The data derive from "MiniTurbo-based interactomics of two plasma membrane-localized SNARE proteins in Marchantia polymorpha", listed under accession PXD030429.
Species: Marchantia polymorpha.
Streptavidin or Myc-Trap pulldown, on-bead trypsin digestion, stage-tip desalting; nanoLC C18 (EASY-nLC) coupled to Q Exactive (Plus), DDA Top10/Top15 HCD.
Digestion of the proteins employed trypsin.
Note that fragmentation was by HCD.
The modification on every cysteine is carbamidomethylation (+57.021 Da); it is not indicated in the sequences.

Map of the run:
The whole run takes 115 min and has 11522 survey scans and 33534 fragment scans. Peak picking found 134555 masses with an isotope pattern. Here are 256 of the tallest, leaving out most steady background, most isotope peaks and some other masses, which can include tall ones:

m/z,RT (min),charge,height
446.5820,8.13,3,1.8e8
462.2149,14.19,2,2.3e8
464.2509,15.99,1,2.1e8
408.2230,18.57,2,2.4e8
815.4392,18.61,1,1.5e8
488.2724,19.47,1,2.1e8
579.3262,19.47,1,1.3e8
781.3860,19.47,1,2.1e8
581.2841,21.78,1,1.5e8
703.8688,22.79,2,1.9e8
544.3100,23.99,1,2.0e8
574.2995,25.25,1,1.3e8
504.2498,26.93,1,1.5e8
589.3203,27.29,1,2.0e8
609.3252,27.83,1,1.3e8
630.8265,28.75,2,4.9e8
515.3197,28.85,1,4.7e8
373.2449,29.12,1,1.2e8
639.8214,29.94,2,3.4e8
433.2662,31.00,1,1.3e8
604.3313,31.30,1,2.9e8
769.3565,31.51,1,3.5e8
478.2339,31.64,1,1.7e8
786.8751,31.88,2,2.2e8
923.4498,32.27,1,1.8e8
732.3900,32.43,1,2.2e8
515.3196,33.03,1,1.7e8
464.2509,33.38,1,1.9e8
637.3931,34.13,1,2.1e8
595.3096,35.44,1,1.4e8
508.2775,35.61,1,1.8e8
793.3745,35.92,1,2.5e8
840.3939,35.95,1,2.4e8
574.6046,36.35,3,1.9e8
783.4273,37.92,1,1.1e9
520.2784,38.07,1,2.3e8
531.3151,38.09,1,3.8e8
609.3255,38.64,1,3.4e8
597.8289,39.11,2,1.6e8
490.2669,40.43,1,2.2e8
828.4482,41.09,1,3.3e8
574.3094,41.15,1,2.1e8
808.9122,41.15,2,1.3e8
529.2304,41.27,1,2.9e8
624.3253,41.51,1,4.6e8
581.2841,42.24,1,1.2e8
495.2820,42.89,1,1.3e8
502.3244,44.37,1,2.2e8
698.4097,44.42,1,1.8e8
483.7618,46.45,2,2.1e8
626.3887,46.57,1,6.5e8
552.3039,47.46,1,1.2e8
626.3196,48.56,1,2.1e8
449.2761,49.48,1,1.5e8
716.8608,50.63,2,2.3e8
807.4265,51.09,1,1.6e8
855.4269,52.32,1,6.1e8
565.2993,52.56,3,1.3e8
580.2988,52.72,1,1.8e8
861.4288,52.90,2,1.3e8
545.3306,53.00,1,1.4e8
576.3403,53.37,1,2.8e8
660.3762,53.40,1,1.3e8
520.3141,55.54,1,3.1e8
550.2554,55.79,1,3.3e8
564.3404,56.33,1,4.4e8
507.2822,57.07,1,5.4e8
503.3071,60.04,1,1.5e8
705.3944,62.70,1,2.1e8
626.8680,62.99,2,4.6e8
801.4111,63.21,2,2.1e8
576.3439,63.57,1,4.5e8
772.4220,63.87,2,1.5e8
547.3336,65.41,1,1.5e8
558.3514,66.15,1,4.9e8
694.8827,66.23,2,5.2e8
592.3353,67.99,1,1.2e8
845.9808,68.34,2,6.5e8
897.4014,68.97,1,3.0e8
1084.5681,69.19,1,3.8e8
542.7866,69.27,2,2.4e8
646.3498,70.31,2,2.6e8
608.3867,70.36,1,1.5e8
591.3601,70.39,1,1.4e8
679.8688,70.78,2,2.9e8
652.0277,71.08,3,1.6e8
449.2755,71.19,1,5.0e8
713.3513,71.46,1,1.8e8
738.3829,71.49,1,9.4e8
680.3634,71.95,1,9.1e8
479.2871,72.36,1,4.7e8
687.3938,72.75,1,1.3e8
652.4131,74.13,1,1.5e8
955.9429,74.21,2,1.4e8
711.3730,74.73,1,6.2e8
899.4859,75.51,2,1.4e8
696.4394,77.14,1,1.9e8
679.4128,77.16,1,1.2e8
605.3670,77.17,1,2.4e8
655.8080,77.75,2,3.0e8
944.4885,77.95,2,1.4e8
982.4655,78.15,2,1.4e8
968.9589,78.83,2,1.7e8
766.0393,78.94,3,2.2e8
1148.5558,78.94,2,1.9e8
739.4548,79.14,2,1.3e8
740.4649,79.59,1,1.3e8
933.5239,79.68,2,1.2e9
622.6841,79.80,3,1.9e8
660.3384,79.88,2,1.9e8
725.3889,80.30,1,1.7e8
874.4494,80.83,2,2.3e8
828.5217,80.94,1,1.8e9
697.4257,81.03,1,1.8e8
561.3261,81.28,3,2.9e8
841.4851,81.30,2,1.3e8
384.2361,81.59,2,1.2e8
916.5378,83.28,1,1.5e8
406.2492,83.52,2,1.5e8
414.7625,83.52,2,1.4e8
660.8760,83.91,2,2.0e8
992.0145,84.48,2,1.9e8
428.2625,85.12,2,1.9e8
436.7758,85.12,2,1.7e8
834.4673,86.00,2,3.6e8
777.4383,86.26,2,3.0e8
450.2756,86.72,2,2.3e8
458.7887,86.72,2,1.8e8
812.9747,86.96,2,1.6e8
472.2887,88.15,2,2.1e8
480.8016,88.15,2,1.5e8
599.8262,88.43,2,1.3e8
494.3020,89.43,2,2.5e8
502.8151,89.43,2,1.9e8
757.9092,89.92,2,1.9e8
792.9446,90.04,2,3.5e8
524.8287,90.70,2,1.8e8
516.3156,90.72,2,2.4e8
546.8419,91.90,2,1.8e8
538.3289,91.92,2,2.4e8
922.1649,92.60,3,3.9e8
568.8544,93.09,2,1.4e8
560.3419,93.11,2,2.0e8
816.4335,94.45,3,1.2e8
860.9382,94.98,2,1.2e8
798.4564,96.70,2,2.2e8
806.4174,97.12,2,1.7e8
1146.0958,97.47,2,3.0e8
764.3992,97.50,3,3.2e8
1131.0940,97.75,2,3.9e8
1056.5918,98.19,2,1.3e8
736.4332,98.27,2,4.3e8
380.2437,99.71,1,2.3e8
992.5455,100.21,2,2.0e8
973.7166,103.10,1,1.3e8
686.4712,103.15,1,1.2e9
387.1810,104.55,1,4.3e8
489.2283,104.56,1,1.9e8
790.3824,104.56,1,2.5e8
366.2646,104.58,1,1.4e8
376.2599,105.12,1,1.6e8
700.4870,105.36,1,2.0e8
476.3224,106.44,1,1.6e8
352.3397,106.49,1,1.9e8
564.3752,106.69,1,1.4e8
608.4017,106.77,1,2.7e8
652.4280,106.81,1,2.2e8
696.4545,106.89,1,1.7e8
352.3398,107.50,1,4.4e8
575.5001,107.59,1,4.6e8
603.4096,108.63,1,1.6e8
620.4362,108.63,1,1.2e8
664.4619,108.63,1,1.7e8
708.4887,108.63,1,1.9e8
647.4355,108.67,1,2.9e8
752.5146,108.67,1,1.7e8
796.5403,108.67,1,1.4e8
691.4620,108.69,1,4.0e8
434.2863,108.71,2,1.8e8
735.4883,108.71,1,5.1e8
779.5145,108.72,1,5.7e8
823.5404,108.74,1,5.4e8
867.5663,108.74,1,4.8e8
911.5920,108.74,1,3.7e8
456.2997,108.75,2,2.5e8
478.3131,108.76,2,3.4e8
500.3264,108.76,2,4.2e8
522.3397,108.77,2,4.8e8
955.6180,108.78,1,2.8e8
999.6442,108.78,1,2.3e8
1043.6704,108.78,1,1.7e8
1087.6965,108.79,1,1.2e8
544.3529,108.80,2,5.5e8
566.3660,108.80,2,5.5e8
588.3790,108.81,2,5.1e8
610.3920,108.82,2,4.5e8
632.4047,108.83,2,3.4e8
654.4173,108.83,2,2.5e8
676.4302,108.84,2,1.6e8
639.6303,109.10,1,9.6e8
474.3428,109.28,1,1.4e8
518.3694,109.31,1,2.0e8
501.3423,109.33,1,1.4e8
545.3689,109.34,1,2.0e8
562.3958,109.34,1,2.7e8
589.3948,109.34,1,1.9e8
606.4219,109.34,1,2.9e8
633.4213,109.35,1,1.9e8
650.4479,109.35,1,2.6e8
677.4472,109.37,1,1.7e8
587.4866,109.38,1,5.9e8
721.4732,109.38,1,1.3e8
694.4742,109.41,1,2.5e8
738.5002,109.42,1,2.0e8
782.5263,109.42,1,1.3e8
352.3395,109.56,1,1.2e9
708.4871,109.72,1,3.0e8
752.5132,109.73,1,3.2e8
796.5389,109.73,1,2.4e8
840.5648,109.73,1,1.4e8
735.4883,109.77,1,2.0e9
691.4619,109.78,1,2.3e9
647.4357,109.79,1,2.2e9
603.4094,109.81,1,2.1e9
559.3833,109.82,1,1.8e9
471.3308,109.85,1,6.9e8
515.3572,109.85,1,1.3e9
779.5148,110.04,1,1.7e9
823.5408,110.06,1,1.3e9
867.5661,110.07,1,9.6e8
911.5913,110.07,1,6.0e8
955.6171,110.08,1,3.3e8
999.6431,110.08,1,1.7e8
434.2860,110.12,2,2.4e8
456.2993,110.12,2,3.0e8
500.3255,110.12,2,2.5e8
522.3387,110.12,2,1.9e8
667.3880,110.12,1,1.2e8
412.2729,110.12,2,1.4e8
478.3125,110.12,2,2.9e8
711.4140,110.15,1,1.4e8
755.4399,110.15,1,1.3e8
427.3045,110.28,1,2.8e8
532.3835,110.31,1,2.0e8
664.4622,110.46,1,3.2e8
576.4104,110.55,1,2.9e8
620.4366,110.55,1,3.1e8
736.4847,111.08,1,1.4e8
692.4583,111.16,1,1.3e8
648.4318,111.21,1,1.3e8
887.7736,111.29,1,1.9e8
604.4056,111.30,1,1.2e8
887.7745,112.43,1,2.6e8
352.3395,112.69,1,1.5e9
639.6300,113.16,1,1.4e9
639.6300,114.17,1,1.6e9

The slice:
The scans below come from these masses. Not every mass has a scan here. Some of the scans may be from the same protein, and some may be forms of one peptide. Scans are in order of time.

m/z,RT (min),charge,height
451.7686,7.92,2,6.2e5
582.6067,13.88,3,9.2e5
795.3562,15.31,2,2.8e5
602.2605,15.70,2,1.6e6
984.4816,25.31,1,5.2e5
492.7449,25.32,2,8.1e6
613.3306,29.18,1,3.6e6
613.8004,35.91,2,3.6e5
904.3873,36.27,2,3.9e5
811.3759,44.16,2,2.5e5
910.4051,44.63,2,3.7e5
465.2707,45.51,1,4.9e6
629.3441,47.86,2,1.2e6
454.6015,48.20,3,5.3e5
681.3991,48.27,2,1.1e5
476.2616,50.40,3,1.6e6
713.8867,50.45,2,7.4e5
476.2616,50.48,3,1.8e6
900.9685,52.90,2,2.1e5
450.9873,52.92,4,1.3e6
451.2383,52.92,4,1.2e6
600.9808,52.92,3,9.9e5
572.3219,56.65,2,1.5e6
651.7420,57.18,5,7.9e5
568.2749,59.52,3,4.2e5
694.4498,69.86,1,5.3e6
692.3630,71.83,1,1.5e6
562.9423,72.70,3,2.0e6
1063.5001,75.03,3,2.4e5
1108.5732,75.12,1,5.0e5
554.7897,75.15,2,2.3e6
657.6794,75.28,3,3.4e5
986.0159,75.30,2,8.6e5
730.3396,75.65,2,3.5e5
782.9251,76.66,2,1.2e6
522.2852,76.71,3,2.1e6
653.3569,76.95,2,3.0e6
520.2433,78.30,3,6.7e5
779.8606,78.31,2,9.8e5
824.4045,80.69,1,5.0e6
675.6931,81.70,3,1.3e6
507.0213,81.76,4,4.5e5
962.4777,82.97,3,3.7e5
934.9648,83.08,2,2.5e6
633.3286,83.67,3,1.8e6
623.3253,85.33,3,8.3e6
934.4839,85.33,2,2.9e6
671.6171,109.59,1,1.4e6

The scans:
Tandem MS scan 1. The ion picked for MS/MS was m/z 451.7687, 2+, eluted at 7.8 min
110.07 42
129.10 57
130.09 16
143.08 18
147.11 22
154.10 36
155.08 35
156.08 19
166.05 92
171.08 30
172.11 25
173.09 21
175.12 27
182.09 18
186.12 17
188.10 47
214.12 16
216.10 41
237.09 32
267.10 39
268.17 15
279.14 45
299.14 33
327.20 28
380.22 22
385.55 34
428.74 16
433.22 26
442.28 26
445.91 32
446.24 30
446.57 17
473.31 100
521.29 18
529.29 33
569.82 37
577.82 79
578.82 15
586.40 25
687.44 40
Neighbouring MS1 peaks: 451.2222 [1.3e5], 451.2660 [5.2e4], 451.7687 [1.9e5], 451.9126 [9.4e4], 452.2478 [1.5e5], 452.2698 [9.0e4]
Annotated peaks:
* 129.10 = y1-H2O
* 130.09 = y1-NH3
* 147.11 = y1
* 188.10 = a2
* 216.10 = b2
* 299.14 = b3-H2O
* 327.20 = int(PTK)
* 473.31 = y4
* 586.40 = y5
* 687.44 = y6
Candidate: NTTIPTKK 85%
Source protein: Uncharacterized protein (AXG93_3506s1130, A0A176VKF2)

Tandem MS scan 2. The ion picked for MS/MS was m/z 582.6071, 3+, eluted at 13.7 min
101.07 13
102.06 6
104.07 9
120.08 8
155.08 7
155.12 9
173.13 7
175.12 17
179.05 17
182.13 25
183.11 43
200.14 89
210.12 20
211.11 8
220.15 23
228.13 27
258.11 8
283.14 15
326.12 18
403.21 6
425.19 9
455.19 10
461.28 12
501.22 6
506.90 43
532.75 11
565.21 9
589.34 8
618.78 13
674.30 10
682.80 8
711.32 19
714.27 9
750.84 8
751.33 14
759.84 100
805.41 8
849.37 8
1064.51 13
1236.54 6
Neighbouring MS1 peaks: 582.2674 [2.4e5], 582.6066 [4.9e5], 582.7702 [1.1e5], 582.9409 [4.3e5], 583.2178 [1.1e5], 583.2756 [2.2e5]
Annotated peaks:
* 101.07 = a1
* 102.06 = imm(E)
* 155.08 = int(PG)
* 175.12 = y1
* 200.14 = a2
* 210.12 = b2-H2O
* 211.11 = b2-NH3
* 228.13 = b2
* 258.11 = int(EQ)
* 283.14 = int(PGQ)
* 403.21 = y7 2+
* 455.19 = int(PGQGD)
* 461.28 = y4
* 506.90 = y15 3+
* 532.75 = y10 2+
* 589.34 = y5
* 618.78 = y12 2+
* 674.30 = y13-NH3 2+
* 682.80 = y13 2+
* 711.32 = y14 2+
* 750.84 = y15-H2O 2+
* 751.33 = y15-NH3 2+
* 759.84 = y15 2+
* 805.41 = y7
* 1064.51 = y10
* 1236.54 = y12
Candidate: QVPGQGDGSDSEQSAKR 99%
Source protein: C3H1-type domain-containing protein (Mp_5g00230, A0AAF6BDD2)

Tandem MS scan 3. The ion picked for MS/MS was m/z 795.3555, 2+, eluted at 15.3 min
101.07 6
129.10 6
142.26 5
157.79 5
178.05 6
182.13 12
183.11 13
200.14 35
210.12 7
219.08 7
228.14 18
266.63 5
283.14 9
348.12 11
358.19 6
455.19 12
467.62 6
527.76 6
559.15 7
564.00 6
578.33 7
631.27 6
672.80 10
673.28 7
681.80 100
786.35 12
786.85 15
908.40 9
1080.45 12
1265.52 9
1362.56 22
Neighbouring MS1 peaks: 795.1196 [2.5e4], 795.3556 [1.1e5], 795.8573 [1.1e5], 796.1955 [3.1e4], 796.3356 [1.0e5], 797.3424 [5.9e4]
Compared with scan 2, this peptide measures about 156.10 Da lighter. The peaks in common include that scan's b2. Moved by the same mass, divided by the ion's charge: that scan's y10 to 908.40 (y9 here), y12 to 1080.45 (y11 here), y15 2+ to 681.80 (y14 2+ here).
Annotated peaks:
* 101.07 = a1
* 129.10 = y1-H2O
* 200.14 = a2
* 210.12 = b2-H2O
* 228.14 = b2
* 283.14 = int(PGQ)
* 455.19 = int(PGQGD)
* 672.80 = y14-H2O 2+
* 673.28 = y14-NH3 2+
* 681.80 = y14 2+
* 786.35 = precursor-H2O 2+
* 786.85 = precursor-NH3 2+
* 908.40 = y9
* 1080.45 = y11
* 1265.52 = y13
* 1362.56 = y14
Candidate: QVPGQGDGSDSEQSAK 90%
Source protein: C3H1-type domain-containing protein (Mp_5g00230, A0AAF6BDD2)

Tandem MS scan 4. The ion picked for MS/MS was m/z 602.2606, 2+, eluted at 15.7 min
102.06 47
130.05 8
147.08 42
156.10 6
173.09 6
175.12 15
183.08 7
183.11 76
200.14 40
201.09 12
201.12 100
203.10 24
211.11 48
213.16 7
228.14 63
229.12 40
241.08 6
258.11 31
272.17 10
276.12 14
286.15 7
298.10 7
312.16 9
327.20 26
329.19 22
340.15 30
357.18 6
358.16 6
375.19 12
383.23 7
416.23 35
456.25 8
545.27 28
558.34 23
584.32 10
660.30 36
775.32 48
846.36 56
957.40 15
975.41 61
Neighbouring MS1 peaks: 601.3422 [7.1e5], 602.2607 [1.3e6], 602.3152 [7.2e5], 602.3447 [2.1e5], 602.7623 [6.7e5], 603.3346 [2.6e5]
Annotated peaks:
* 102.06 = a1
* 173.09 = int(EA-CO)
* 175.12 = y1
* 183.08 = int(EA-H2O)
* 201.09 = int(EA)
* 201.12 = a2
* 211.11 = b2-H2O
* 229.12 = b2
* 272.17 = y2
* 329.19 = y3
* 340.15 = b3-H2O
* 358.16 = b3
* 416.23 = y4
* 545.27 = y5
* 660.30 = y6
* 775.32 = y7
* 846.36 = y8
* 957.40 = y9-H2O
* 975.41 = y9
Candidate: EVEADDESGPR 99%
Source protein: C3H1-type domain-containing protein (Mp_5g00230, A0AAF6BDD2)

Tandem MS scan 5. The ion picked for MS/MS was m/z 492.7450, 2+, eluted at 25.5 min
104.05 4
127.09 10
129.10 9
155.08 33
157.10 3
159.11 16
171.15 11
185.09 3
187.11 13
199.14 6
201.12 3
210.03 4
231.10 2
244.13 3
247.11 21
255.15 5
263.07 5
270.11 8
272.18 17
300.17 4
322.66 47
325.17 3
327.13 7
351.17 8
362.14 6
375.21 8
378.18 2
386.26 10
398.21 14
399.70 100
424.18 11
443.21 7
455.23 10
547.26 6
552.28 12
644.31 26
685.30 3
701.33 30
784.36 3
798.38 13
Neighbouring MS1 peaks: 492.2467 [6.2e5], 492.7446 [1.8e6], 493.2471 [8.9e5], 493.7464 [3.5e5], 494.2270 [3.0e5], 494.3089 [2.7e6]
Annotated peaks:
* 104.05 = imm(M)
* 127.09 = int(PG-CO)
* 155.08 = int(PG)
* 157.10 = int(SP-CO)
* 159.11 = a2
* 185.09 = int(SP)
* 187.11 = b2
* 244.13 = int(DK)
* 247.11 = y2
* 270.11 = int(PGD)
* 322.66 = y6 2+
* 327.13 = int(GPGD)
* 351.17 = y7 2+
* 375.21 = y3
* 398.21 = int(PGDK)
* 399.70 = y8 2+
* 424.18 = int(PGPGD)
* 443.21 = y9 2+
* 547.26 = y5
* 552.28 = int(PGPGDK)
* 644.31 = y6
* 701.33 = y7
* 798.38 = y8
Candidate: VSPGPGDKPM 99%
Source protein: Uncharacterized protein (AXG93_3506s1130, A0A176VKF2)

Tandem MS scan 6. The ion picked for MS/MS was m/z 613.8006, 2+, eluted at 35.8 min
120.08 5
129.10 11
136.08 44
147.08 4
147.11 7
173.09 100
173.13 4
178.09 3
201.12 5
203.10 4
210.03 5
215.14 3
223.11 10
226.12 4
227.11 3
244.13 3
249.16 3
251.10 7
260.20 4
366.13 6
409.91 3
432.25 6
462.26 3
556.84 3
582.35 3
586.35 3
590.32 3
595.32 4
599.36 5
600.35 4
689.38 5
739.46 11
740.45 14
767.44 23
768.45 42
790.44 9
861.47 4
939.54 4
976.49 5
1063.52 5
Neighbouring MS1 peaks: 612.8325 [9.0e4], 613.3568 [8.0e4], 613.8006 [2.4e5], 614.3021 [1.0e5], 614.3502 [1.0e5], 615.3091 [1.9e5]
Annotated peaks:
* 129.10 = y1-H2O
* 136.08 = imm(Y)
* 147.11 = y1
* 223.11 = a2
* 251.10 = b2
* 260.20 = y2
* 366.13 = b3
* 462.26 = y4
* 590.32 = y5
* 689.38 = y6
* 790.44 = y7
* 861.47 = y8
* 976.49 = y9
* 1063.52 = y10
Candidate: YSDATVQSDIK 99%
Source protein: a variant or close relative of Uncharacterized protein (AXG93_3506s1130, A0A176VKF2)

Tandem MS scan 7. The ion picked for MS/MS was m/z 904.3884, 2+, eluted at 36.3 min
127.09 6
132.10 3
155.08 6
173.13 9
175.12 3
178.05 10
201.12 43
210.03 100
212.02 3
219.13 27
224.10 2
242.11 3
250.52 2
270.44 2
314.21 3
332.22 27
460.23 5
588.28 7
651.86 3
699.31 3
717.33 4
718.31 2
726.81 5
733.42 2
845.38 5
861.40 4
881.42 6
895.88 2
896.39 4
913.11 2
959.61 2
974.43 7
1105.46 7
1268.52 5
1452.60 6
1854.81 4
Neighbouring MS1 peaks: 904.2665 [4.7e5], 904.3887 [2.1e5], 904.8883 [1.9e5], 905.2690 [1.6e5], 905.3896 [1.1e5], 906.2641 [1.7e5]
Annotated peaks:
* 127.09 = a2
* 155.08 = b2
* 175.12 = y1
* 224.10 = b3-H2O
* 242.11 = b3
* 460.23 = y4
* 588.28 = y6
* 699.31 = y7-H2O
* 717.33 = y7
* 718.31 = y13-NH3 2+
* 726.81 = y13 2+
* 845.38 = y8
* 895.88 = precursor-NH3 2+
* 896.39 = precursor-NH3 2+ 13C
* 974.43 = y9
* 1105.46 = y10
* 1268.52 = y11
* 1452.60 = y13
Candidate: GPSGGPSYMEQEGANGNR 99%
Source protein: C3H1-type domain-containing protein (Mp_5g00230, A0AAF6BDD2)

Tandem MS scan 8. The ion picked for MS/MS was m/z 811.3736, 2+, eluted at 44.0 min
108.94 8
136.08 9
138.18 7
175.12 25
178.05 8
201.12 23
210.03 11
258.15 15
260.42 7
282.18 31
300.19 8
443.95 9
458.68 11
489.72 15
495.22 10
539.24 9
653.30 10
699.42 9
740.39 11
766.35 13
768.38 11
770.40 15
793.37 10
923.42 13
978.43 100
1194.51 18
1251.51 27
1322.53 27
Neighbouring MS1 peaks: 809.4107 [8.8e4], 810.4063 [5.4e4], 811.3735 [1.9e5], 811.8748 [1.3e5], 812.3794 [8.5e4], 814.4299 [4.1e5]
Annotated peaks:
* 136.08 = imm(Y)
* 175.12 = y1
* 201.12 = b2
* 258.15 = int(SVA)
* 282.18 = b3-H2O
* 300.19 = b3
* 489.72 = y8 2+
* 766.35 = y6
* 978.43 = y8
* 1194.51 = y10
* 1251.51 = y11
Candidate: ISVAGSEPDQNYADR 99%
Source protein: HTH OST-type domain-containing protein (AXG93_961s1250, A0A176VRC5)

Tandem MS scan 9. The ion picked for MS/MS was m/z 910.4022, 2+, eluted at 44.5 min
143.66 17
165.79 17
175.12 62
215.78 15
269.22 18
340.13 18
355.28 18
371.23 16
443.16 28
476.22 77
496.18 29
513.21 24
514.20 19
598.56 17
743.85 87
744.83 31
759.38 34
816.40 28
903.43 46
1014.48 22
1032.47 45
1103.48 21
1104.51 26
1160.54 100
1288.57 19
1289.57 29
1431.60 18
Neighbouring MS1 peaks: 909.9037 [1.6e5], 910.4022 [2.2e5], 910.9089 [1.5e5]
Annotated peaks:
* 175.12 = y1
* 443.16 = b6-NH3
* 476.22 = y3
* 513.21 = b7-H2O
* 514.20 = b7-NH3
* 759.38 = y6
* 816.40 = y7
* 903.43 = y8
* 1014.48 = y9-H2O
* 1032.47 = y9
* 1160.54 = y11
* 1289.57 = y12
Candidate: GGSSNGAQ[Deamidated]GAESGPSVWDR 45%; alternatively GGSSNGAQGAESGPSVWDR at M+1 35%; alternatively GGSSN[Deamidated]GAQGAESGPSVWDR 10%
Source protein: C3H1-type domain-containing protein (Mp_5g00230, A0AAF6BDD2)

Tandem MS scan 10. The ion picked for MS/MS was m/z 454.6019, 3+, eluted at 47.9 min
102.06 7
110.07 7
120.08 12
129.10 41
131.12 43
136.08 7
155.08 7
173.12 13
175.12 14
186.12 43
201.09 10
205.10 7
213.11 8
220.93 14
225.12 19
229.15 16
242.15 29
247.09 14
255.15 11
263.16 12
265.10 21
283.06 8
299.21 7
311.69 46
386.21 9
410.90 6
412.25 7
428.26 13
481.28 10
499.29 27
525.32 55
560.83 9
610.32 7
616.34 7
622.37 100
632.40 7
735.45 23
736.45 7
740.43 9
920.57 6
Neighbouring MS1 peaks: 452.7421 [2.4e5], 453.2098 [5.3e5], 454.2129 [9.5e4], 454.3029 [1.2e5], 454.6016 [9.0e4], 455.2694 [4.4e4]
Annotated peaks:
* 102.06 = imm(E)
* 155.08 = int(PG)
* 175.12 = y1
* 186.12 = y3 2+
* 201.09 = int(AE)
* 225.12 = b2-NH3
* 242.15 = b2
* 255.15 = y2-NH3
* 263.16 = y5 2+
* 299.21 = int(GKL)
* 311.69 = y6 2+
* 386.21 = int(AEGK)
* 428.26 = y4
* 525.32 = y5
* 560.83 = y11 2+
* 610.32 = b6-NH3
* 616.34 = y12-NH3 2+
* 622.37 = y6
* 735.45 = y7
* 740.43 = b7
* 920.57 = y9
Candidate: LQAEGKLPPGVPR 99%
Source protein: Uncoupling protein (AXG93_154s1840, A0A176VIK5)

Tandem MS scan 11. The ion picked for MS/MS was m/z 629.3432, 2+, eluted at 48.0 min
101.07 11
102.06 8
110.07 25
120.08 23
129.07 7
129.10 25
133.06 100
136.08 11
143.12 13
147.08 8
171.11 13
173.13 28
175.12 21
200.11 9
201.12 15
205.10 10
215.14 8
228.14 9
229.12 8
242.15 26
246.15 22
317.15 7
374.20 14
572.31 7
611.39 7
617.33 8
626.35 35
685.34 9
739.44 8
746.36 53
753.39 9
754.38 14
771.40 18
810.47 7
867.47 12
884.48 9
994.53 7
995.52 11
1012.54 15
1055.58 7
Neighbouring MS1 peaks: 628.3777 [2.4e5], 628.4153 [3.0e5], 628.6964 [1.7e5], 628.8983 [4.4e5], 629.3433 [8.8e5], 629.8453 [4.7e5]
Annotated peaks:
* 101.07 = a1
* 129.07 = int(AG)
* 133.06 = y1
* 143.12 = int(GL-CO)
* 171.11 = int(GL)
* 200.11 = b2
* 229.12 = y2-NH3
* 242.15 = int(IAG)
* 246.15 = y2
* 374.20 = y4
* 626.35 = y7-NH3
* 753.39 = b8-H2O
* 754.38 = b8-NH3
* 771.40 = b8
* 884.48 = b9
* 994.53 = b11-H2O
* 995.52 = b11-NH3
* 1012.54 = b11
Candidate: QATKDAGVIAGLN 90%
Source protein: Uncharacterized protein (AXG93_3506s1130, A0A176VKF2)

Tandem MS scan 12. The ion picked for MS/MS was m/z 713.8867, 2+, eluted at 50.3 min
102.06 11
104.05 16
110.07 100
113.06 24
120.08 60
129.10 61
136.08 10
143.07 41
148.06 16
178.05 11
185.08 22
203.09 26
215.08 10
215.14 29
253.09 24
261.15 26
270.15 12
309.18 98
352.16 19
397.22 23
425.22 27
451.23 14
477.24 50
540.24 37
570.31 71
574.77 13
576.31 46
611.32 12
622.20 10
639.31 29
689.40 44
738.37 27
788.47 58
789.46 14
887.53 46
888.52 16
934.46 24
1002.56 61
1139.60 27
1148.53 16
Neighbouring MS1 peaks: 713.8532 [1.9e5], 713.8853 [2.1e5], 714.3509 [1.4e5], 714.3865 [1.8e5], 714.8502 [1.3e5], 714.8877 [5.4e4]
Annotated peaks:
* 110.07 = imm(H)
* 253.09 = int(HD)
* 270.15 = b3-H2O
* 352.16 = int(HDV)
* 397.22 = a4
* 425.22 = b4
* 451.23 = int(HDVV)
* 477.24 = y5
* 540.24 = b5
* 570.31 = y11 2+
* 576.31 = y6
* 611.32 = a6
* 639.31 = b6
* 689.40 = y7
* 738.37 = b7
* 788.47 = y8
* 887.53 = y9
* 1002.56 = y10
Candidate: SSIHDVVLVGGSTR 99%
Source protein: Uncharacterized protein (AXG93_3506s1130, A0A176VKF2)

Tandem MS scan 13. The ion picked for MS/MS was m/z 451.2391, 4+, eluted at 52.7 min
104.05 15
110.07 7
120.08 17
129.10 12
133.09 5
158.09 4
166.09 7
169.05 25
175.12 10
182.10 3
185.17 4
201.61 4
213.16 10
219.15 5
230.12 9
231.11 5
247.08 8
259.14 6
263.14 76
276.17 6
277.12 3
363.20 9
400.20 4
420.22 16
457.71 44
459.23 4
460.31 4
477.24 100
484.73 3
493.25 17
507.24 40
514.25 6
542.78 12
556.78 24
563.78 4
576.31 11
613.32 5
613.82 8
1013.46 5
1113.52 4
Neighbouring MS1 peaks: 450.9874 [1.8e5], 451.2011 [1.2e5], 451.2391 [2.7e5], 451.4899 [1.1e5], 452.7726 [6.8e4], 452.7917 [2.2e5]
Annotated peaks:
* 104.05 = imm(M)
* 110.07 = imm(H)
* 158.09 = y1-NH3
* 175.12 = y1
* 182.10 = y3 2+
* 185.17 = int(VL-CO)
* 201.61 = y4-H2O 2+
* 213.16 = int(VL)
* 230.12 = y5-H2O 2+
* 247.08 = b2
* 259.14 = y2-NH3
* 276.17 = y2
* 363.20 = y3
* 400.20 = b7 2+
* 420.22 = y4
* 457.71 = b8 2+
* 459.23 = y5-H2O
* 477.24 = y5
* 507.24 = b9 2+
* 556.78 = b10 2+
* 576.31 = y6
* 613.32 = b11 2+
* 613.82 = b11 2+ 13C
Candidate: MDKSSIHDVVLVGGSTR at M+1 99%
Source protein: Uncharacterized protein (AXG93_3506s1130, A0A176VKF2)

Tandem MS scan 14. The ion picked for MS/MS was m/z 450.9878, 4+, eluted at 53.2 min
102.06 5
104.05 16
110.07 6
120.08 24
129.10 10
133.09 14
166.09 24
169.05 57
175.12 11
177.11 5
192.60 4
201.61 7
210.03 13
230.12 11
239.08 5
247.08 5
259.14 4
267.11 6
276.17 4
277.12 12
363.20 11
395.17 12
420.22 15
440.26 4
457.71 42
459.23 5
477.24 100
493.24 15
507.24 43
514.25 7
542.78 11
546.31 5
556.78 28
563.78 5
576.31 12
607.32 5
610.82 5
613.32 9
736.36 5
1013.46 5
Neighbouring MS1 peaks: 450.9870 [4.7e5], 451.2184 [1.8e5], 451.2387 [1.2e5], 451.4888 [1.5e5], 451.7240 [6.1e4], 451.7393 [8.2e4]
Annotated peaks:
* 104.05 = imm(M)
* 110.07 = imm(H)
* 175.12 = y1
* 201.61 = y4-H2O 2+
* 230.12 = y5-H2O 2+
* 247.08 = b2
* 259.14 = y2-NH3
* 276.17 = y2
* 363.20 = y3
* 420.22 = y4
* 457.71 = b8 2+
* 459.23 = y5-H2O
* 477.24 = y5
* 507.24 = b9 2+
* 556.78 = b10 2+
* 576.31 = y6
* 613.32 = b11 2+
Candidate: MDKSSIHDVVLVGGSTR 99%
Source protein: Uncharacterized protein (AXG93_3506s1130, A0A176VKF2)

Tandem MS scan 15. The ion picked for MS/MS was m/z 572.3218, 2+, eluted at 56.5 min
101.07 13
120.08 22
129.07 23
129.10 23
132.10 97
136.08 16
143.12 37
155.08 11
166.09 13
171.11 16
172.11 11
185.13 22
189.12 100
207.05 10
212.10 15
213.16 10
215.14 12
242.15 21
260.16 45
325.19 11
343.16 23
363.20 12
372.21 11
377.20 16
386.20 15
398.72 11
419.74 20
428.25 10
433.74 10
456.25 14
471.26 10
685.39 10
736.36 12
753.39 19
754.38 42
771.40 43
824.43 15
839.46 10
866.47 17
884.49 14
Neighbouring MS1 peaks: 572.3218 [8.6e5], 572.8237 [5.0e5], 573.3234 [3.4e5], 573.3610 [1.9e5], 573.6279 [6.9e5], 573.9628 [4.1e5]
Relative to scan 11, the neutral mass is about 114.04 Da lighter. The peaks in common include that scan's b8 and b9. Shifted by that mass: that scan's y2 to 132.10 (y1 here), y4 to 260.16 (y3 here).
Annotated peaks:
* 101.07 = a1
* 129.07 = int(AG)
* 132.10 = y1
* 171.11 = y2-H2O
* 172.11 = a2
* 185.13 = int(IA)
* 189.12 = y2
* 213.16 = int(VI)
* 242.15 = y3-H2O
* 260.16 = y3
* 343.16 = int(DAGV)
* 377.20 = b8-H2O 2+
* 386.20 = b8 2+
* 433.74 = b9-H2O 2+
* 753.39 = b8-H2O
* 754.38 = b8-NH3
* 771.40 = b8
* 866.47 = b9-H2O
* 884.49 = b9
Candidate: QATKDAGVIAGL 85%
Source protein: Uncharacterized protein (AXG93_3506s1130, A0A176VKF2)

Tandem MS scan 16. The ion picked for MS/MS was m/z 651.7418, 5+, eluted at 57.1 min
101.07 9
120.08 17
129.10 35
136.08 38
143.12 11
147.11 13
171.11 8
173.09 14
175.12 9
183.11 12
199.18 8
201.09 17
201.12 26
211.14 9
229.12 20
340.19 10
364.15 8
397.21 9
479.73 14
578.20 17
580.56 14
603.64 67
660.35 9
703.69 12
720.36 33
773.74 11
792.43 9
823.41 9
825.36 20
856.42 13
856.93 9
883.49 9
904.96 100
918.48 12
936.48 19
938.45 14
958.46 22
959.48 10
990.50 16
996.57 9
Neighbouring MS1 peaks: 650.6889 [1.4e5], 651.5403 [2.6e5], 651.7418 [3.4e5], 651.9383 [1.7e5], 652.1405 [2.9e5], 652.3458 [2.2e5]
Annotated peaks:
* 143.12 = int(GI-CO)
* 171.11 = int(GI)
* 175.12 = y1
* 201.12 = a2
* 211.14 = int(PL)
* 229.12 = b2
* 340.19 = int(PLE)
* 397.21 = int(PLEG)
* 603.64 = y17 3+
* 660.35 = y19 3+
* 720.36 = y13 2+
* 792.43 = b8
* 856.42 = y16 2+
* 904.96 = y17 2+
* 918.48 = b10-H2O
* 936.48 = b10
Candidate: LDGGPRPVGSPLEGIPSGKPPRKDGGEEMPAR at M+1 90%
Source protein: C3H1-type domain-containing protein (Mp_5g00230, A0AAF6BDD2)

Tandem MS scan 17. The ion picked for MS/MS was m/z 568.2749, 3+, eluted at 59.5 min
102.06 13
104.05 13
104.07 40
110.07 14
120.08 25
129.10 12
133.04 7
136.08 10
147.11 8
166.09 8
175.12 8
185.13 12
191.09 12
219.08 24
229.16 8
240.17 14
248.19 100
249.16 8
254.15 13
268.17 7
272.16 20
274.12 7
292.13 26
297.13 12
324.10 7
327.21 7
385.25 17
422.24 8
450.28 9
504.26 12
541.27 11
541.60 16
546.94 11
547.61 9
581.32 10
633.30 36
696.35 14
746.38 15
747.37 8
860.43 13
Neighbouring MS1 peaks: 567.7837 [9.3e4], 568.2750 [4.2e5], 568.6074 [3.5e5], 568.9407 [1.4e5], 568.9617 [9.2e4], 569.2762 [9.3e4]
Annotated peaks:
* 102.06 = imm(E)
* 104.05 = imm(M)
* 120.08 = imm(F)
* 129.10 = y1-H2O
* 147.11 = y1
* 450.28 = y3
* 504.26 = b4
* 546.94 = precursor-CH4SO 3+
* 581.32 = y4
* 633.30 = b5
* 696.35 = y5
* 746.38 = b6
* 860.43 = b7
Candidate: ARFEELNM[Oxidation]DMFRK 99%
Source protein: Uncharacterized protein (AXG93_3506s1130, A0A176VKF2)

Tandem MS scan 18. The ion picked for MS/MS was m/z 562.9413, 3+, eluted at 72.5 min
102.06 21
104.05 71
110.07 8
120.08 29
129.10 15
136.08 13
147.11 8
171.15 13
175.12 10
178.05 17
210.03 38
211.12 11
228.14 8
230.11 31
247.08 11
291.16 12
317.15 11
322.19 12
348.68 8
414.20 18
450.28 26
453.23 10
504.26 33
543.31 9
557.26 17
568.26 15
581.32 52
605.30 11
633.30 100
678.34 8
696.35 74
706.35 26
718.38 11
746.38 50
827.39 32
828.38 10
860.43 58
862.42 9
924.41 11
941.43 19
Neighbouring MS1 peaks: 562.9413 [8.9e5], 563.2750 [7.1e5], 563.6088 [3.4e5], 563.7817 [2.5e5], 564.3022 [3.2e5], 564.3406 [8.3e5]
Compared with scan 17, the neutral mass is about 16.00 Da lighter. The peaks in common include that scan's b4, b5, b6, b7, y1, y3, y4 and y5.
Annotated peaks:
* 102.06 = imm(E)
* 104.05 = imm(M)
* 120.08 = imm(F)
* 129.10 = y1-H2O
* 147.11 = y1
* 211.12 = b2-NH3
* 228.14 = int(LN)
* 247.08 = int(MD)
* 291.16 = y4 2+
* 317.15 = b5 2+
* 348.68 = y5 2+
* 414.20 = y6 2+
* 450.28 = y3
* 504.26 = b4
* 557.26 = precursor-NH3 3+
* 581.32 = y4
* 605.30 = a5
* 633.30 = b5
* 678.34 = y5-H2O
* 696.35 = y5
* 746.38 = b6
* 827.39 = y6
* 860.43 = b7
* 924.41 = y7-NH3
* 941.43 = y7
Candidate: ARFEELNMDMFRK 99%
Source protein: Uncharacterized protein (AXG93_3506s1130, A0A176VKF2)

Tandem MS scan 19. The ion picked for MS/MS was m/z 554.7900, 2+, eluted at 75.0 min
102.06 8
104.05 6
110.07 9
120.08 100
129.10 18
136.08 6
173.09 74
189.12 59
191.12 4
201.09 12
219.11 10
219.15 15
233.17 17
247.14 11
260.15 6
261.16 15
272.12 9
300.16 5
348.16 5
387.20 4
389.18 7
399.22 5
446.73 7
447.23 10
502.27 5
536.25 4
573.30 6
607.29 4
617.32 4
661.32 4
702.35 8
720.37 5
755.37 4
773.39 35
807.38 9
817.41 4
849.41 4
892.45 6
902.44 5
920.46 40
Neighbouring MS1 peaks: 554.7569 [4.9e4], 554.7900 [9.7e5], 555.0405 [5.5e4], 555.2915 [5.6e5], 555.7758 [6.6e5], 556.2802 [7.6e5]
Annotated peaks:
* 102.06 = imm(E)
* 104.05 = imm(M)
* 120.08 = imm(F)
* 173.09 = int(AE-CO)
* 189.12 = y2
* 191.12 = int(AF-CO)
* 201.09 = int(AE)
* 219.11 = int(AF)
* 233.17 = int(FL-CO)
* 260.15 = b2
* 261.16 = int(FL)
* 272.12 = int(AEA)
* 348.16 = int(EAF)
* 387.20 = b7 2+
* 389.18 = b3
* 502.27 = b4
* 573.30 = b5
* 702.35 = b6
* 755.37 = b7-H2O
* 773.39 = b7
* 902.44 = b8-H2O
* 920.46 = b8
Candidate: MKEIAEAFLG 99%
Source protein: Uncharacterized protein (AXG93_3506s1130, A0A176VKF2)

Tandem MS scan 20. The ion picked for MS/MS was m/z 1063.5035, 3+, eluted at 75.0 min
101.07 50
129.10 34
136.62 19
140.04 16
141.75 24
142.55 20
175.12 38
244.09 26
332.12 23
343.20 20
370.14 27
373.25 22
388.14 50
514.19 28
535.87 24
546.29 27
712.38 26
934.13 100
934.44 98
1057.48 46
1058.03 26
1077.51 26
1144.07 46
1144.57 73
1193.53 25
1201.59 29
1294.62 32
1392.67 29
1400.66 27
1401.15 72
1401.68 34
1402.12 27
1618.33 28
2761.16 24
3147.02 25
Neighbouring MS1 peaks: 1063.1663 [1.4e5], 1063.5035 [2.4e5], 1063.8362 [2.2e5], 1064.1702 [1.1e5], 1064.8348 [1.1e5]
Annotated peaks:
* 101.07 = imm(Q)
* 175.12 = y1
* 343.20 = y6-NH3 2+
* 370.14 = b4-H2O
* 373.25 = y3
* 388.14 = b4
* 514.19 = int(DPDW)
* 1057.48 = precursor-NH3 3+
* 1058.03 = y18 2+
* 1144.07 = y20 2+
* 1144.57 = y20 2+ 13C
* 1201.59 = y21 2+
* 1294.62 = y22 2+
* 1400.66 = y24 2+
Candidate: GSQDPDWDGDLLEKRENQEGSETLDVVR at M+1 60%
Source protein: C3H1-type domain-containing protein (Mp_5g00230, A0AAF6BDD2), if the peptide is right

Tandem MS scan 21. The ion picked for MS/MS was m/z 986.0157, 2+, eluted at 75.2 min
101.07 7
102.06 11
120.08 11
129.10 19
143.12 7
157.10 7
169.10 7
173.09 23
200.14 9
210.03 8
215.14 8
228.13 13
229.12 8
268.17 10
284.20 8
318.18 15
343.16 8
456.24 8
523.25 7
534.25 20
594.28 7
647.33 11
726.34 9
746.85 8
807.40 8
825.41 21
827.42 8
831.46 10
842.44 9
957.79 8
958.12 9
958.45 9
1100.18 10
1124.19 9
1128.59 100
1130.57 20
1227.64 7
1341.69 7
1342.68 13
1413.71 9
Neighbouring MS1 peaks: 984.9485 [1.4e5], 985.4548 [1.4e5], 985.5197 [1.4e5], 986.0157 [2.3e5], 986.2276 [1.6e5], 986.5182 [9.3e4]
Annotated peaks:
* 102.06 = imm(E)
* 129.10 = y1-H2O
* 169.10 = int(PA)
* 173.09 = b2
* 200.14 = int(LN-CO)
* 215.14 = int(TL)
* 228.13 = int(LN)
* 268.17 = b3-H2O
* 318.18 = y4
* 534.25 = y6
* 647.33 = y7
* 726.34 = b8-NH3
* 825.41 = b9-NH3
* 831.46 = y9
* 842.44 = b9
* 1128.59 = y12
* 1227.64 = y13
* 1341.69 = y14
* 1342.68 = y14 13C
Candidate: ATLNGTANVPAELALSEGGGK at M+1 90%
Source protein: C3H1-type domain-containing protein (Mp_5g00230, A0AAF6BDD2)

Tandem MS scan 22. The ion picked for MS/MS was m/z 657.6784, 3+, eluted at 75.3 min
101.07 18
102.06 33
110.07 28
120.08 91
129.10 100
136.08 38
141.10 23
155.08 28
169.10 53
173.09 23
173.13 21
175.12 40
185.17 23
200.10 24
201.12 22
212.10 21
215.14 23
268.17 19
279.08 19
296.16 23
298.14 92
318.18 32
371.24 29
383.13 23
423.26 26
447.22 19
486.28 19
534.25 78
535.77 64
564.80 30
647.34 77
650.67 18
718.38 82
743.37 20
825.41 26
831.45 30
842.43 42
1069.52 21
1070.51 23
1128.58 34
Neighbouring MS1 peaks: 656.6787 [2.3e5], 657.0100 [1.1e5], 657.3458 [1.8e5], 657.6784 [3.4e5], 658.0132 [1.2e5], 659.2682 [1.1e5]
Annotated peaks:
* 102.06 = imm(E)
* 129.10 = y1-H2O
* 155.08 = b2-H2O
* 173.09 = b2
* 268.17 = b3-H2O
* 298.14 = int(PAE)
* 318.18 = y4
* 447.22 = y5
* 534.25 = y6
* 564.80 = y12 2+
* 647.34 = y7
* 718.38 = y8
* 743.37 = b8
* 825.41 = b9-NH3
* 831.45 = y9
* 842.43 = b9
* 1128.58 = y12
Candidate: ATLNGTANVPAELALSEGGGK at M+1 90%
Source protein: C3H1-type domain-containing protein (Mp_5g00230, A0AAF6BDD2)

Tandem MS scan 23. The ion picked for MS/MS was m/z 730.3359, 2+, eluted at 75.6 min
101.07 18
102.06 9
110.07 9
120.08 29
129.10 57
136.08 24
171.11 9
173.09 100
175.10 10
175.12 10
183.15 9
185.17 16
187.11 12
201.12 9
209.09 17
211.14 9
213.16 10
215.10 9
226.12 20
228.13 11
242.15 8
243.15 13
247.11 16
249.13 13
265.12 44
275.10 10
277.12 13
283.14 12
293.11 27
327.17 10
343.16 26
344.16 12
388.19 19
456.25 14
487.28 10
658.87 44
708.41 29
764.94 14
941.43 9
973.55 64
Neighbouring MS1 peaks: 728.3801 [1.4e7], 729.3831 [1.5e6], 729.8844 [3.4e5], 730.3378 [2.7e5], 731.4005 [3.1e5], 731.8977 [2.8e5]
Annotated peaks:
* 102.06 = imm(E)
* 120.08 = imm(F)
* 129.10 = y1-H2O
* 249.13 = a2
* 277.12 = b2
* 941.43 = y7
Candidate: FEELNMDMFRK 60%
Source protein: Uncharacterized protein (AXG93_3506s1130, A0A176VKF2), if the peptide is right

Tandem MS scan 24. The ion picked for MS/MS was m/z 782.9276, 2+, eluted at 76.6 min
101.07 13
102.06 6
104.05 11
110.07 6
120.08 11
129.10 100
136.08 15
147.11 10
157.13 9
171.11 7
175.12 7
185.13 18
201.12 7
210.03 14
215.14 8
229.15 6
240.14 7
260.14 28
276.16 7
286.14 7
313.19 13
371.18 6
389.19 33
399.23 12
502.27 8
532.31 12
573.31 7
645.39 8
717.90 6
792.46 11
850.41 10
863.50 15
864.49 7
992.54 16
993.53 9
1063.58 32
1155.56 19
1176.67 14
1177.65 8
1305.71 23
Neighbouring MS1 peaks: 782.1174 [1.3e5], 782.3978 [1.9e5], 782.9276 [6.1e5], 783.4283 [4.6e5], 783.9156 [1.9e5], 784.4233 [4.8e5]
Against scan 19, this peptide measures about 456.28 Da heavier. Recurring here: that scan's b2, b3, b4 and b5. Moved by the same mass: that scan's y2 to 645.39 (y6 here).
Annotated peaks:
* 102.06 = imm(E)
* 104.05 = imm(M)
* 120.08 = imm(F)
* 129.10 = y1-H2O
* 147.11 = y1
* 157.13 = int(IA-CO)
* 171.11 = int(LG)
* 185.13 = int(IA)
* 215.14 = int(TI)
* 260.14 = b2
* 371.18 = b3-H2O
* 389.19 = b3
* 502.27 = b4
* 532.31 = y5
* 573.31 = b5
* 645.39 = y6
* 792.46 = y7
* 863.50 = y8
* 992.54 = y9
* 1063.58 = y10
* 1176.67 = y11
* 1305.71 = y12
Candidate: MKEIAEAFLGNTIK 99%
Source protein: Uncharacterized protein (AXG93_3506s1130, A0A176VKF2)

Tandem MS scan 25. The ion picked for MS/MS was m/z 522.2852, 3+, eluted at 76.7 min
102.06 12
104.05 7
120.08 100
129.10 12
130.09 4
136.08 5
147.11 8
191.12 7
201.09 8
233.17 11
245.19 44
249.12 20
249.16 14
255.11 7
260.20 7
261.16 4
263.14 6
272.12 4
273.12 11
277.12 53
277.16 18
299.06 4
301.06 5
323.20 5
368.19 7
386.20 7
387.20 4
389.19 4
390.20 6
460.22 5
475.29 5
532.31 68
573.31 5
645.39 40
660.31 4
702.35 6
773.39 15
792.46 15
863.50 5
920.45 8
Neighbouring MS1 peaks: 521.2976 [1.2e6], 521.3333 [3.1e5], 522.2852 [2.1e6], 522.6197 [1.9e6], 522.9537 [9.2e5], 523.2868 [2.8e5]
The same neutral mass as scan 24, in a different charge state and at about the same time. Shared peaks include scan 24's b3, b5, y1, y5, y6, y7 and y8.
Annotated peaks:
* 102.06 = imm(E)
* 104.05 = imm(M)
* 120.08 = imm(F)
* 129.10 = y1-H2O
* 130.09 = y1-NH3
* 147.11 = y1
* 201.09 = int(AE)
* 233.17 = int(FL-CO)
* 255.11 = int(GNT-H2O)
* 260.20 = y2
* 261.16 = int(FL)
* 272.12 = int(AEA)
* 273.12 = int(GNT)
* 323.20 = y6 2+
* 386.20 = int(LGNT)
* 387.20 = b7 2+
* 389.19 = b3
* 475.29 = y4
* 532.31 = y5
* 573.31 = b5
* 645.39 = y6
* 702.35 = b6
* 773.39 = b7
* 792.46 = y7
* 863.50 = y8
* 920.45 = b8
Candidate: MKEIAEAFLGNTIK 98%
Source protein: Uncharacterized protein (AXG93_3506s1130, A0A176VKF2)

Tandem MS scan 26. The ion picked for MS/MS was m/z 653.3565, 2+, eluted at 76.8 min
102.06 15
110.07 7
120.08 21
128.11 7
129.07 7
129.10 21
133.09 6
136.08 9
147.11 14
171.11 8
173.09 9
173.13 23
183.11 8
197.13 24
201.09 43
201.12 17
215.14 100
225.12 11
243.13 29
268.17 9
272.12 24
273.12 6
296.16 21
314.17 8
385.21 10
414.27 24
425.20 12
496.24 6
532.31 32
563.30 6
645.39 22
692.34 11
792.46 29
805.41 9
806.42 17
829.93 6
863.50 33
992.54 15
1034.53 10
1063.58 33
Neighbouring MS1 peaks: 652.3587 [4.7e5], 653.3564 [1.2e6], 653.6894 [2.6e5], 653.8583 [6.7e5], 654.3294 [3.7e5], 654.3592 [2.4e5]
Compared with scan 25, the neutral mass is about 259.14 Da lighter. Recurring here: that scan's y1, y5, y6, y7 and y8. Shifted by that mass: scan 25's b5 to 314.17 (b3 here).
Annotated peaks:
* 102.06 = a1
* 120.08 = imm(F)
* 129.10 = y1-H2O
* 147.11 = y1
* 171.11 = int(LG)
* 173.09 = int(AE-CO)
* 201.09 = int(AE)
* 215.14 = a2
* 225.12 = b2-H2O
* 243.13 = b2
* 272.12 = int(AEA)
* 273.12 = int(GNT)
* 296.16 = b3-H2O
* 314.17 = b3
* 385.21 = int(IAEA)
* 425.20 = b4-H2O
* 496.24 = b5-H2O
* 532.31 = y5
* 645.39 = y6
* 792.46 = y7
* 863.50 = y8
* 992.54 = y9
* 1063.58 = y10
Candidate: EIAEAFLGNTIK 99%
Source protein: Uncharacterized protein (AXG93_3506s1130, A0A176VKF2)

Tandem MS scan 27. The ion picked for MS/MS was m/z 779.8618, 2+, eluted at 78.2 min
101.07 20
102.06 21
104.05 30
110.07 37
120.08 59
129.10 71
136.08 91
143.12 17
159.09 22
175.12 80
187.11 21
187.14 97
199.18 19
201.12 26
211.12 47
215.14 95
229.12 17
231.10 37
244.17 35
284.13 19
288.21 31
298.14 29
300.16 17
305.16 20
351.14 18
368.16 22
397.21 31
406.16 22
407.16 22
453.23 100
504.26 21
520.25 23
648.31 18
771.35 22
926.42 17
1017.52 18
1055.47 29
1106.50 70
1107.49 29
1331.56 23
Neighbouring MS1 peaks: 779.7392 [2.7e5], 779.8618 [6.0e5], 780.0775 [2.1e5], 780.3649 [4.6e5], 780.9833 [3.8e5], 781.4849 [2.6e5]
Annotated peaks:
* 102.06 = imm(E)
* 104.05 = imm(M)
* 120.08 = imm(F)
* 175.12 = y1
* 211.12 = b2-NH3
* 305.16 = y2-NH3
* 406.16 = int(FEE)
* 453.23 = y3
* 504.26 = b4
* 771.35 = precursor-NH3 2+
* 926.42 = y7
* 1055.47 = y8
* 1106.50 = b9
* 1331.56 = y10
Candidate: ARFEELNMDMFR 90%
Source protein: Uncharacterized protein (AXG93_3506s1130, A0A176VKF2)

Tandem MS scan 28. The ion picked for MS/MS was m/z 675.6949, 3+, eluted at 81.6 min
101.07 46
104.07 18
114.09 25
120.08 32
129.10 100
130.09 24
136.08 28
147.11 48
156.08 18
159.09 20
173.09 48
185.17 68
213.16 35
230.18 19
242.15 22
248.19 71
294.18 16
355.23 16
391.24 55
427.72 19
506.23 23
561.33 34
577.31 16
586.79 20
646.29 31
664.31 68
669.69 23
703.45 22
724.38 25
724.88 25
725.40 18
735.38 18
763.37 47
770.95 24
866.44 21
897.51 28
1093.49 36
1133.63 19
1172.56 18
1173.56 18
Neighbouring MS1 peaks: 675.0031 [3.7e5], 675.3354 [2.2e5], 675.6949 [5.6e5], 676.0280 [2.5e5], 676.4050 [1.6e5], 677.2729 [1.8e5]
Annotated peaks:
* 101.07 = imm(Q)
* 120.08 = imm(F)
* 129.10 = y1-H2O
* 130.09 = y1-NH3
* 147.11 = y1
* 159.09 = imm(W)
* 294.18 = y2
* 391.24 = y3
* 506.23 = b4
* 577.31 = y4
* 646.29 = b6-H2O
* 664.31 = b6
* 669.69 = precursor-NH3 3+
* 724.38 = b13 2+
* 724.88 = b13 2+ 13C
* 735.38 = a7
* 763.37 = b7
* 1093.49 = b10
* 1133.63 = y9
Candidate: RFSDASVQSDIKLWPFK at M+1 99%
Source protein: Uncharacterized protein (AXG93_3506s1130, A0A176VKF2)

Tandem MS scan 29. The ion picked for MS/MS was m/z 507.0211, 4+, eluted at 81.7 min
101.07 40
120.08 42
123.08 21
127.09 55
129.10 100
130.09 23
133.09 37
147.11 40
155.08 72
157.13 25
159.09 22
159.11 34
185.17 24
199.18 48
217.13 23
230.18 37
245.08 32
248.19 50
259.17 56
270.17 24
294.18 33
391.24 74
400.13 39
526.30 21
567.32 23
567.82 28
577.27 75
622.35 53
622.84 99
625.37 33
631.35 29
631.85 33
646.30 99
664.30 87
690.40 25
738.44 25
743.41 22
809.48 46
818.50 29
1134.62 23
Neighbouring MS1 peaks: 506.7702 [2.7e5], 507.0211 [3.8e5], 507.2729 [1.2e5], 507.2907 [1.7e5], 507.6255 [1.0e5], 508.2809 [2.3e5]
Annotated peaks:
* 101.07 = imm(Q)
* 120.08 = imm(F)
* 129.10 = y1-H2O
* 130.09 = y1-NH3
* 147.11 = y1
* 159.09 = imm(W)
* 294.18 = y2
* 391.24 = y3
* 567.32 = y9 2+
* 567.82 = y9 2+ 13C
* 577.27 = b5
* 622.35 = y10-H2O 2+
* 622.84 = y10-NH3 2+
* 631.35 = y10 2+
* 631.85 = y10 2+ 13C
* 646.30 = b6-H2O
* 664.30 = b6
* 690.40 = y5
* 818.50 = y6
Candidate: RFSDASVQSDIKLWPFK at M+1 99%
Source protein: Uncharacterized protein (AXG93_3506s1130, A0A176VKF2)

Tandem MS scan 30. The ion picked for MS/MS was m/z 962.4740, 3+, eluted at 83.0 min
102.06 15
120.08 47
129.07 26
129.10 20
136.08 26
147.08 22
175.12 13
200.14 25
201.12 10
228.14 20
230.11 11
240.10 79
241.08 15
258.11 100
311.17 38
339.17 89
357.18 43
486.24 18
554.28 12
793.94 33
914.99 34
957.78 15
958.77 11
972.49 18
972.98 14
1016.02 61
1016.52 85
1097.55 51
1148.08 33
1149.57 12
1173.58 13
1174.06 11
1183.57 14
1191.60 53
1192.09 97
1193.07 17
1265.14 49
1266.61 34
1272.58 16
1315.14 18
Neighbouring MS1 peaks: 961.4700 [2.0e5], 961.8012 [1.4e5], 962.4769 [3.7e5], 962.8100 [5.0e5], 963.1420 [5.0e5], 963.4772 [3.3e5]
Annotated peaks:
* 102.06 = a1
* 120.08 = imm(F)
* 136.08 = imm(Y)
* 175.12 = y1
* 200.14 = int(QV-CO)
* 228.14 = int(QV)
* 230.11 = a2
* 240.10 = b2-H2O
* 241.08 = b2-NH3
* 258.11 = b2
* 339.17 = b3-H2O
* 357.18 = b3
* 486.24 = b4-H2O
* 554.28 = y9 2+
* 793.94 = y14 2+
* 914.99 = y16 2+
* 972.49 = y17 2+
* 1016.02 = y18 2+
* 1016.52 = y18 2+ 13C
* 1097.55 = y19 2+
* 1148.08 = y20 2+
* 1191.60 = y21 2+
* 1192.09 = y21 2+ 13C
* 1265.14 = y22 2+
Candidate: EQVFSTYSDNQPGVLIQVYEGERAR 90%
Source protein: Uncharacterized protein (AXG93_3506s1130, A0A176VKF2)

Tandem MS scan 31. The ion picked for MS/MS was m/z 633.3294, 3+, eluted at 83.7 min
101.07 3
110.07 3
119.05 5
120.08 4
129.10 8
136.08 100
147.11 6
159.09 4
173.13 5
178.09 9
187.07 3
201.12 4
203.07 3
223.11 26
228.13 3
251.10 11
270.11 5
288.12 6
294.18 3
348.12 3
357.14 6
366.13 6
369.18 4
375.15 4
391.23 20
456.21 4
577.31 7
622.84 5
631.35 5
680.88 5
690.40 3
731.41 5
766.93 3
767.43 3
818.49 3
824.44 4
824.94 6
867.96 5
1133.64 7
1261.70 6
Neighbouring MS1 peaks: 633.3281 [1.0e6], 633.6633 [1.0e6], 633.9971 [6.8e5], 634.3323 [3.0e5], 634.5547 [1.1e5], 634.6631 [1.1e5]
Compared with scan 6, the neutral mass is about 671.38 Da heavier. Recurring here: that scan's b2, b3 and y1. Moved by the same mass: that scan's y4 to 1133.64 (y9 here), y5 to 1261.70 (y10 here).
Annotated peaks:
* 101.07 = imm(Q)
* 120.08 = imm(F)
* 129.10 = y1-H2O
* 136.08 = imm(Y)
* 147.11 = y1
* 159.09 = imm(W)
* 173.13 = int(TV-CO)
* 187.07 = int(DA)
* 201.12 = int(TV)
* 203.07 = int(SD)
* 223.11 = a2
* 228.13 = int(VQ)
* 251.10 = b2
* 270.11 = int(DAT-H2O)
* 288.12 = int(DAT)
* 294.18 = y2
* 348.12 = b3-H2O
* 366.13 = b3
* 375.15 = int(SDAT)
* 391.23 = y3
* 577.31 = y4
* 631.35 = y10 2+
* 680.88 = y11 2+
* 690.40 = y5
* 731.41 = y12 2+
* 766.93 = y13 2+
* 767.43 = y13 2+ 13C
* 818.49 = y6
* 824.44 = y14 2+
* 824.94 = y14 2+ 13C
* 867.96 = y15 2+
* 1133.64 = y9
* 1261.70 = y10
Candidate: YSDATVQSDIKLWPFK 99%
Source protein: a variant or close relative of Uncharacterized protein (AXG93_3506s1130, A0A176VKF2)

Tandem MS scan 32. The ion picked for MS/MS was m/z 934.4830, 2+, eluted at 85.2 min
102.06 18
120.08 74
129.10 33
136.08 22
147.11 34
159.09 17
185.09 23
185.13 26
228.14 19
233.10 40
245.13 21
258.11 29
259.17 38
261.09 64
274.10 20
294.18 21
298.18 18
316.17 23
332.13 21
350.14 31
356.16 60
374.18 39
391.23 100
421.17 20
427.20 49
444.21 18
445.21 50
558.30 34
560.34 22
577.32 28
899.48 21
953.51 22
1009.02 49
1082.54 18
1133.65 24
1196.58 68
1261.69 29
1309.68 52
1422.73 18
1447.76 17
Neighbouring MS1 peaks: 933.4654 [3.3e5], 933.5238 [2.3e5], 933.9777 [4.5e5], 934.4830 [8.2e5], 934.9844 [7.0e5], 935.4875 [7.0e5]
Annotated peaks:
* 120.08 = imm(F)
* 129.10 = y1-H2O
* 147.11 = y1
* 159.09 = imm(W)
* 274.10 = int(SDA)
* 294.18 = y2
* 332.13 = b3-H2O
* 350.14 = b3
* 391.23 = y3
* 421.17 = b4
* 444.21 = int(QSDI)
* 577.32 = y4
* 1133.65 = y9
* 1261.69 = y10
Candidate: FSDASVQSDIKLWPFK 99%
Source protein: Uncharacterized protein (AXG93_3506s1130, A0A176VKF2)
Likely co-fragmented peptide: EMLALINEEYTSNIVK, 2+, precursor 933.98. Ions: b2 261.09, b3 374.18, b4 445.21, b5 558.30, y5 560.34, y9 1082.54, y10 1196.58

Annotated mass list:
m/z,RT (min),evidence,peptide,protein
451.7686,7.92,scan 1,NTTIPTKK,Uncharacterized protein (A0A176VKF2)
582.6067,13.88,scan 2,QVPGQGDGSDSEQSAKR,C3H1-type domain-containing protein (A0AAF6BDD2)
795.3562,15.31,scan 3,QVPGQGDGSDSEQSAK,C3H1-type domain-containing protein (A0AAF6BDD2)
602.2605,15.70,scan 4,EVEADDESGPR,C3H1-type domain-containing protein (A0AAF6BDD2)
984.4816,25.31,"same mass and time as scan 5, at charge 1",VSPGPGDKPM,Uncharacterized protein (A0A176VKF2)
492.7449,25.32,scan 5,VSPGPGDKPM,Uncharacterized protein (A0A176VKF2)
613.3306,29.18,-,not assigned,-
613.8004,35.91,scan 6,YSDATVQSDIK,a variant or close relative of Uncharacterized protein (A0A176VKF2)
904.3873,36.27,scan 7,GPSGGPSYMEQEGANGNR,C3H1-type domain-containing protein (A0AAF6BDD2)
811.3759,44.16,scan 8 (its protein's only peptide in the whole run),ISVAGSEPDQNYADR,HTH OST-type domain-containing protein (A0A176VRC5) (rests on one peptide)
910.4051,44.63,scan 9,GGSSNGAQ[Deamidated]GAESGPSVWDR (uncertain),C3H1-type domain-containing protein (A0AAF6BDD2)
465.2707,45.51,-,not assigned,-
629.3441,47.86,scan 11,QATKDAGVIAGLN,Uncharacterized protein (A0A176VKF2)
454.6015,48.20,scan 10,LQAEGKLPPGVPR,Uncoupling protein (A0A176VIK5)
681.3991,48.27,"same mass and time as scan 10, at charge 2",LQAEGKLPPGVPR,Uncoupling protein (A0A176VIK5)
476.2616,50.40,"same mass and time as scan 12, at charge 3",SSIHDVVLVGGSTR,Uncharacterized protein (A0A176VKF2)
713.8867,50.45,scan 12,SSIHDVVLVGGSTR,Uncharacterized protein (A0A176VKF2)
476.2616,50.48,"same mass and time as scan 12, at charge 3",SSIHDVVLVGGSTR,Uncharacterized protein (A0A176VKF2)
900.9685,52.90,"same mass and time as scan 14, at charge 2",MDKSSIHDVVLVGGSTR,Uncharacterized protein (A0A176VKF2)
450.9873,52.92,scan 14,MDKSSIHDVVLVGGSTR,Uncharacterized protein (A0A176VKF2)
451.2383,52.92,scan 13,MDKSSIHDVVLVGGSTR at M+1,Uncharacterized protein (A0A176VKF2)
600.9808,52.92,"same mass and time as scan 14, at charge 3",MDKSSIHDVVLVGGSTR,Uncharacterized protein (A0A176VKF2)
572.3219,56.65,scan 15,QATKDAGVIAGL,Uncharacterized protein (A0A176VKF2)
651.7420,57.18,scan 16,LDGGPRPVGSPLEGIPSGKPPRKDGGEEMPAR at M+1,C3H1-type domain-containing protein (A0AAF6BDD2)
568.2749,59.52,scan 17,ARFEELNM[Oxidation]DMFRK,Uncharacterized protein (A0A176VKF2)
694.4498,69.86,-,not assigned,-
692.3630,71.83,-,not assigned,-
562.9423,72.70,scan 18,ARFEELNMDMFRK,Uncharacterized protein (A0A176VKF2)
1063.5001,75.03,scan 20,GSQDPDWDGDLLEKRENQEGSETLDVVR at M+1 (uncertain),"C3H1-type domain-containing protein (A0AAF6BDD2), if the peptide is right"
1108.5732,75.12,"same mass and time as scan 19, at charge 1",MKEIAEAFLG,Uncharacterized protein (A0A176VKF2)
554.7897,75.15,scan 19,MKEIAEAFLG,Uncharacterized protein (A0A176VKF2)
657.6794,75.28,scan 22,ATLNGTANVPAELALSEGGGK at M+1,C3H1-type domain-containing protein (A0AAF6BDD2)
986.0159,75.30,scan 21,ATLNGTANVPAELALSEGGGK at M+1,C3H1-type domain-containing protein (A0AAF6BDD2)
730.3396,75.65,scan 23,FEELNMDMFRK (uncertain),"Uncharacterized protein (A0A176VKF2), if the peptide is right"
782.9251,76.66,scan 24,MKEIAEAFLGNTIK,Uncharacterized protein (A0A176VKF2)
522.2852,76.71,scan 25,MKEIAEAFLGNTIK,Uncharacterized protein (A0A176VKF2)
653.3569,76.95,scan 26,EIAEAFLGNTIK,Uncharacterized protein (A0A176VKF2)
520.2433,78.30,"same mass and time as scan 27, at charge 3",ARFEELNMDMFR,Uncharacterized protein (A0A176VKF2)
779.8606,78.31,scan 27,ARFEELNMDMFR,Uncharacterized protein (A0A176VKF2)
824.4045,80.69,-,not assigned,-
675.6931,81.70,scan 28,RFSDASVQSDIKLWPFK at M+1,Uncharacterized protein (A0A176VKF2)
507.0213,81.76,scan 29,RFSDASVQSDIKLWPFK at M+1,Uncharacterized protein (A0A176VKF2)
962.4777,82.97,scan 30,EQVFSTYSDNQPGVLIQVYEGERAR,Uncharacterized protein (A0A176VKF2)
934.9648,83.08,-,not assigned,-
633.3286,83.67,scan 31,YSDATVQSDIKLWPFK,a variant or close relative of Uncharacterized protein (A0A176VKF2)
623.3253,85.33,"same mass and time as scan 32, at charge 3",FSDASVQSDIKLWPFK,Uncharacterized protein (A0A176VKF2)
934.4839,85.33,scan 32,FSDASVQSDIKLWPFK,Uncharacterized protein (A0A176VKF2)
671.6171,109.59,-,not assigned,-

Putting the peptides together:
- Scans 1, 5, 6, 11, 12, 13, 14, 15, 17, 18, 19, 24, 25, 26, 27, 28, 29, 30, 31 and 32: 16 peptides of Uncharacterized protein (AXG93_3506s1130, A0A176VKF2) or of its close relatives. Scan 23 may belong here too.
- Scans 2, 3, 4, 7, 9, 16, 21 and 22: 7 peptides of C3H1-type domain-containing protein (Mp_5g00230, A0AAF6BDD2). These scans cover residues 520-538, 549-580, 592-602, 761-781, 837-853 and 1064-1081 of its 1162 residues. Scan 20 may belong here too.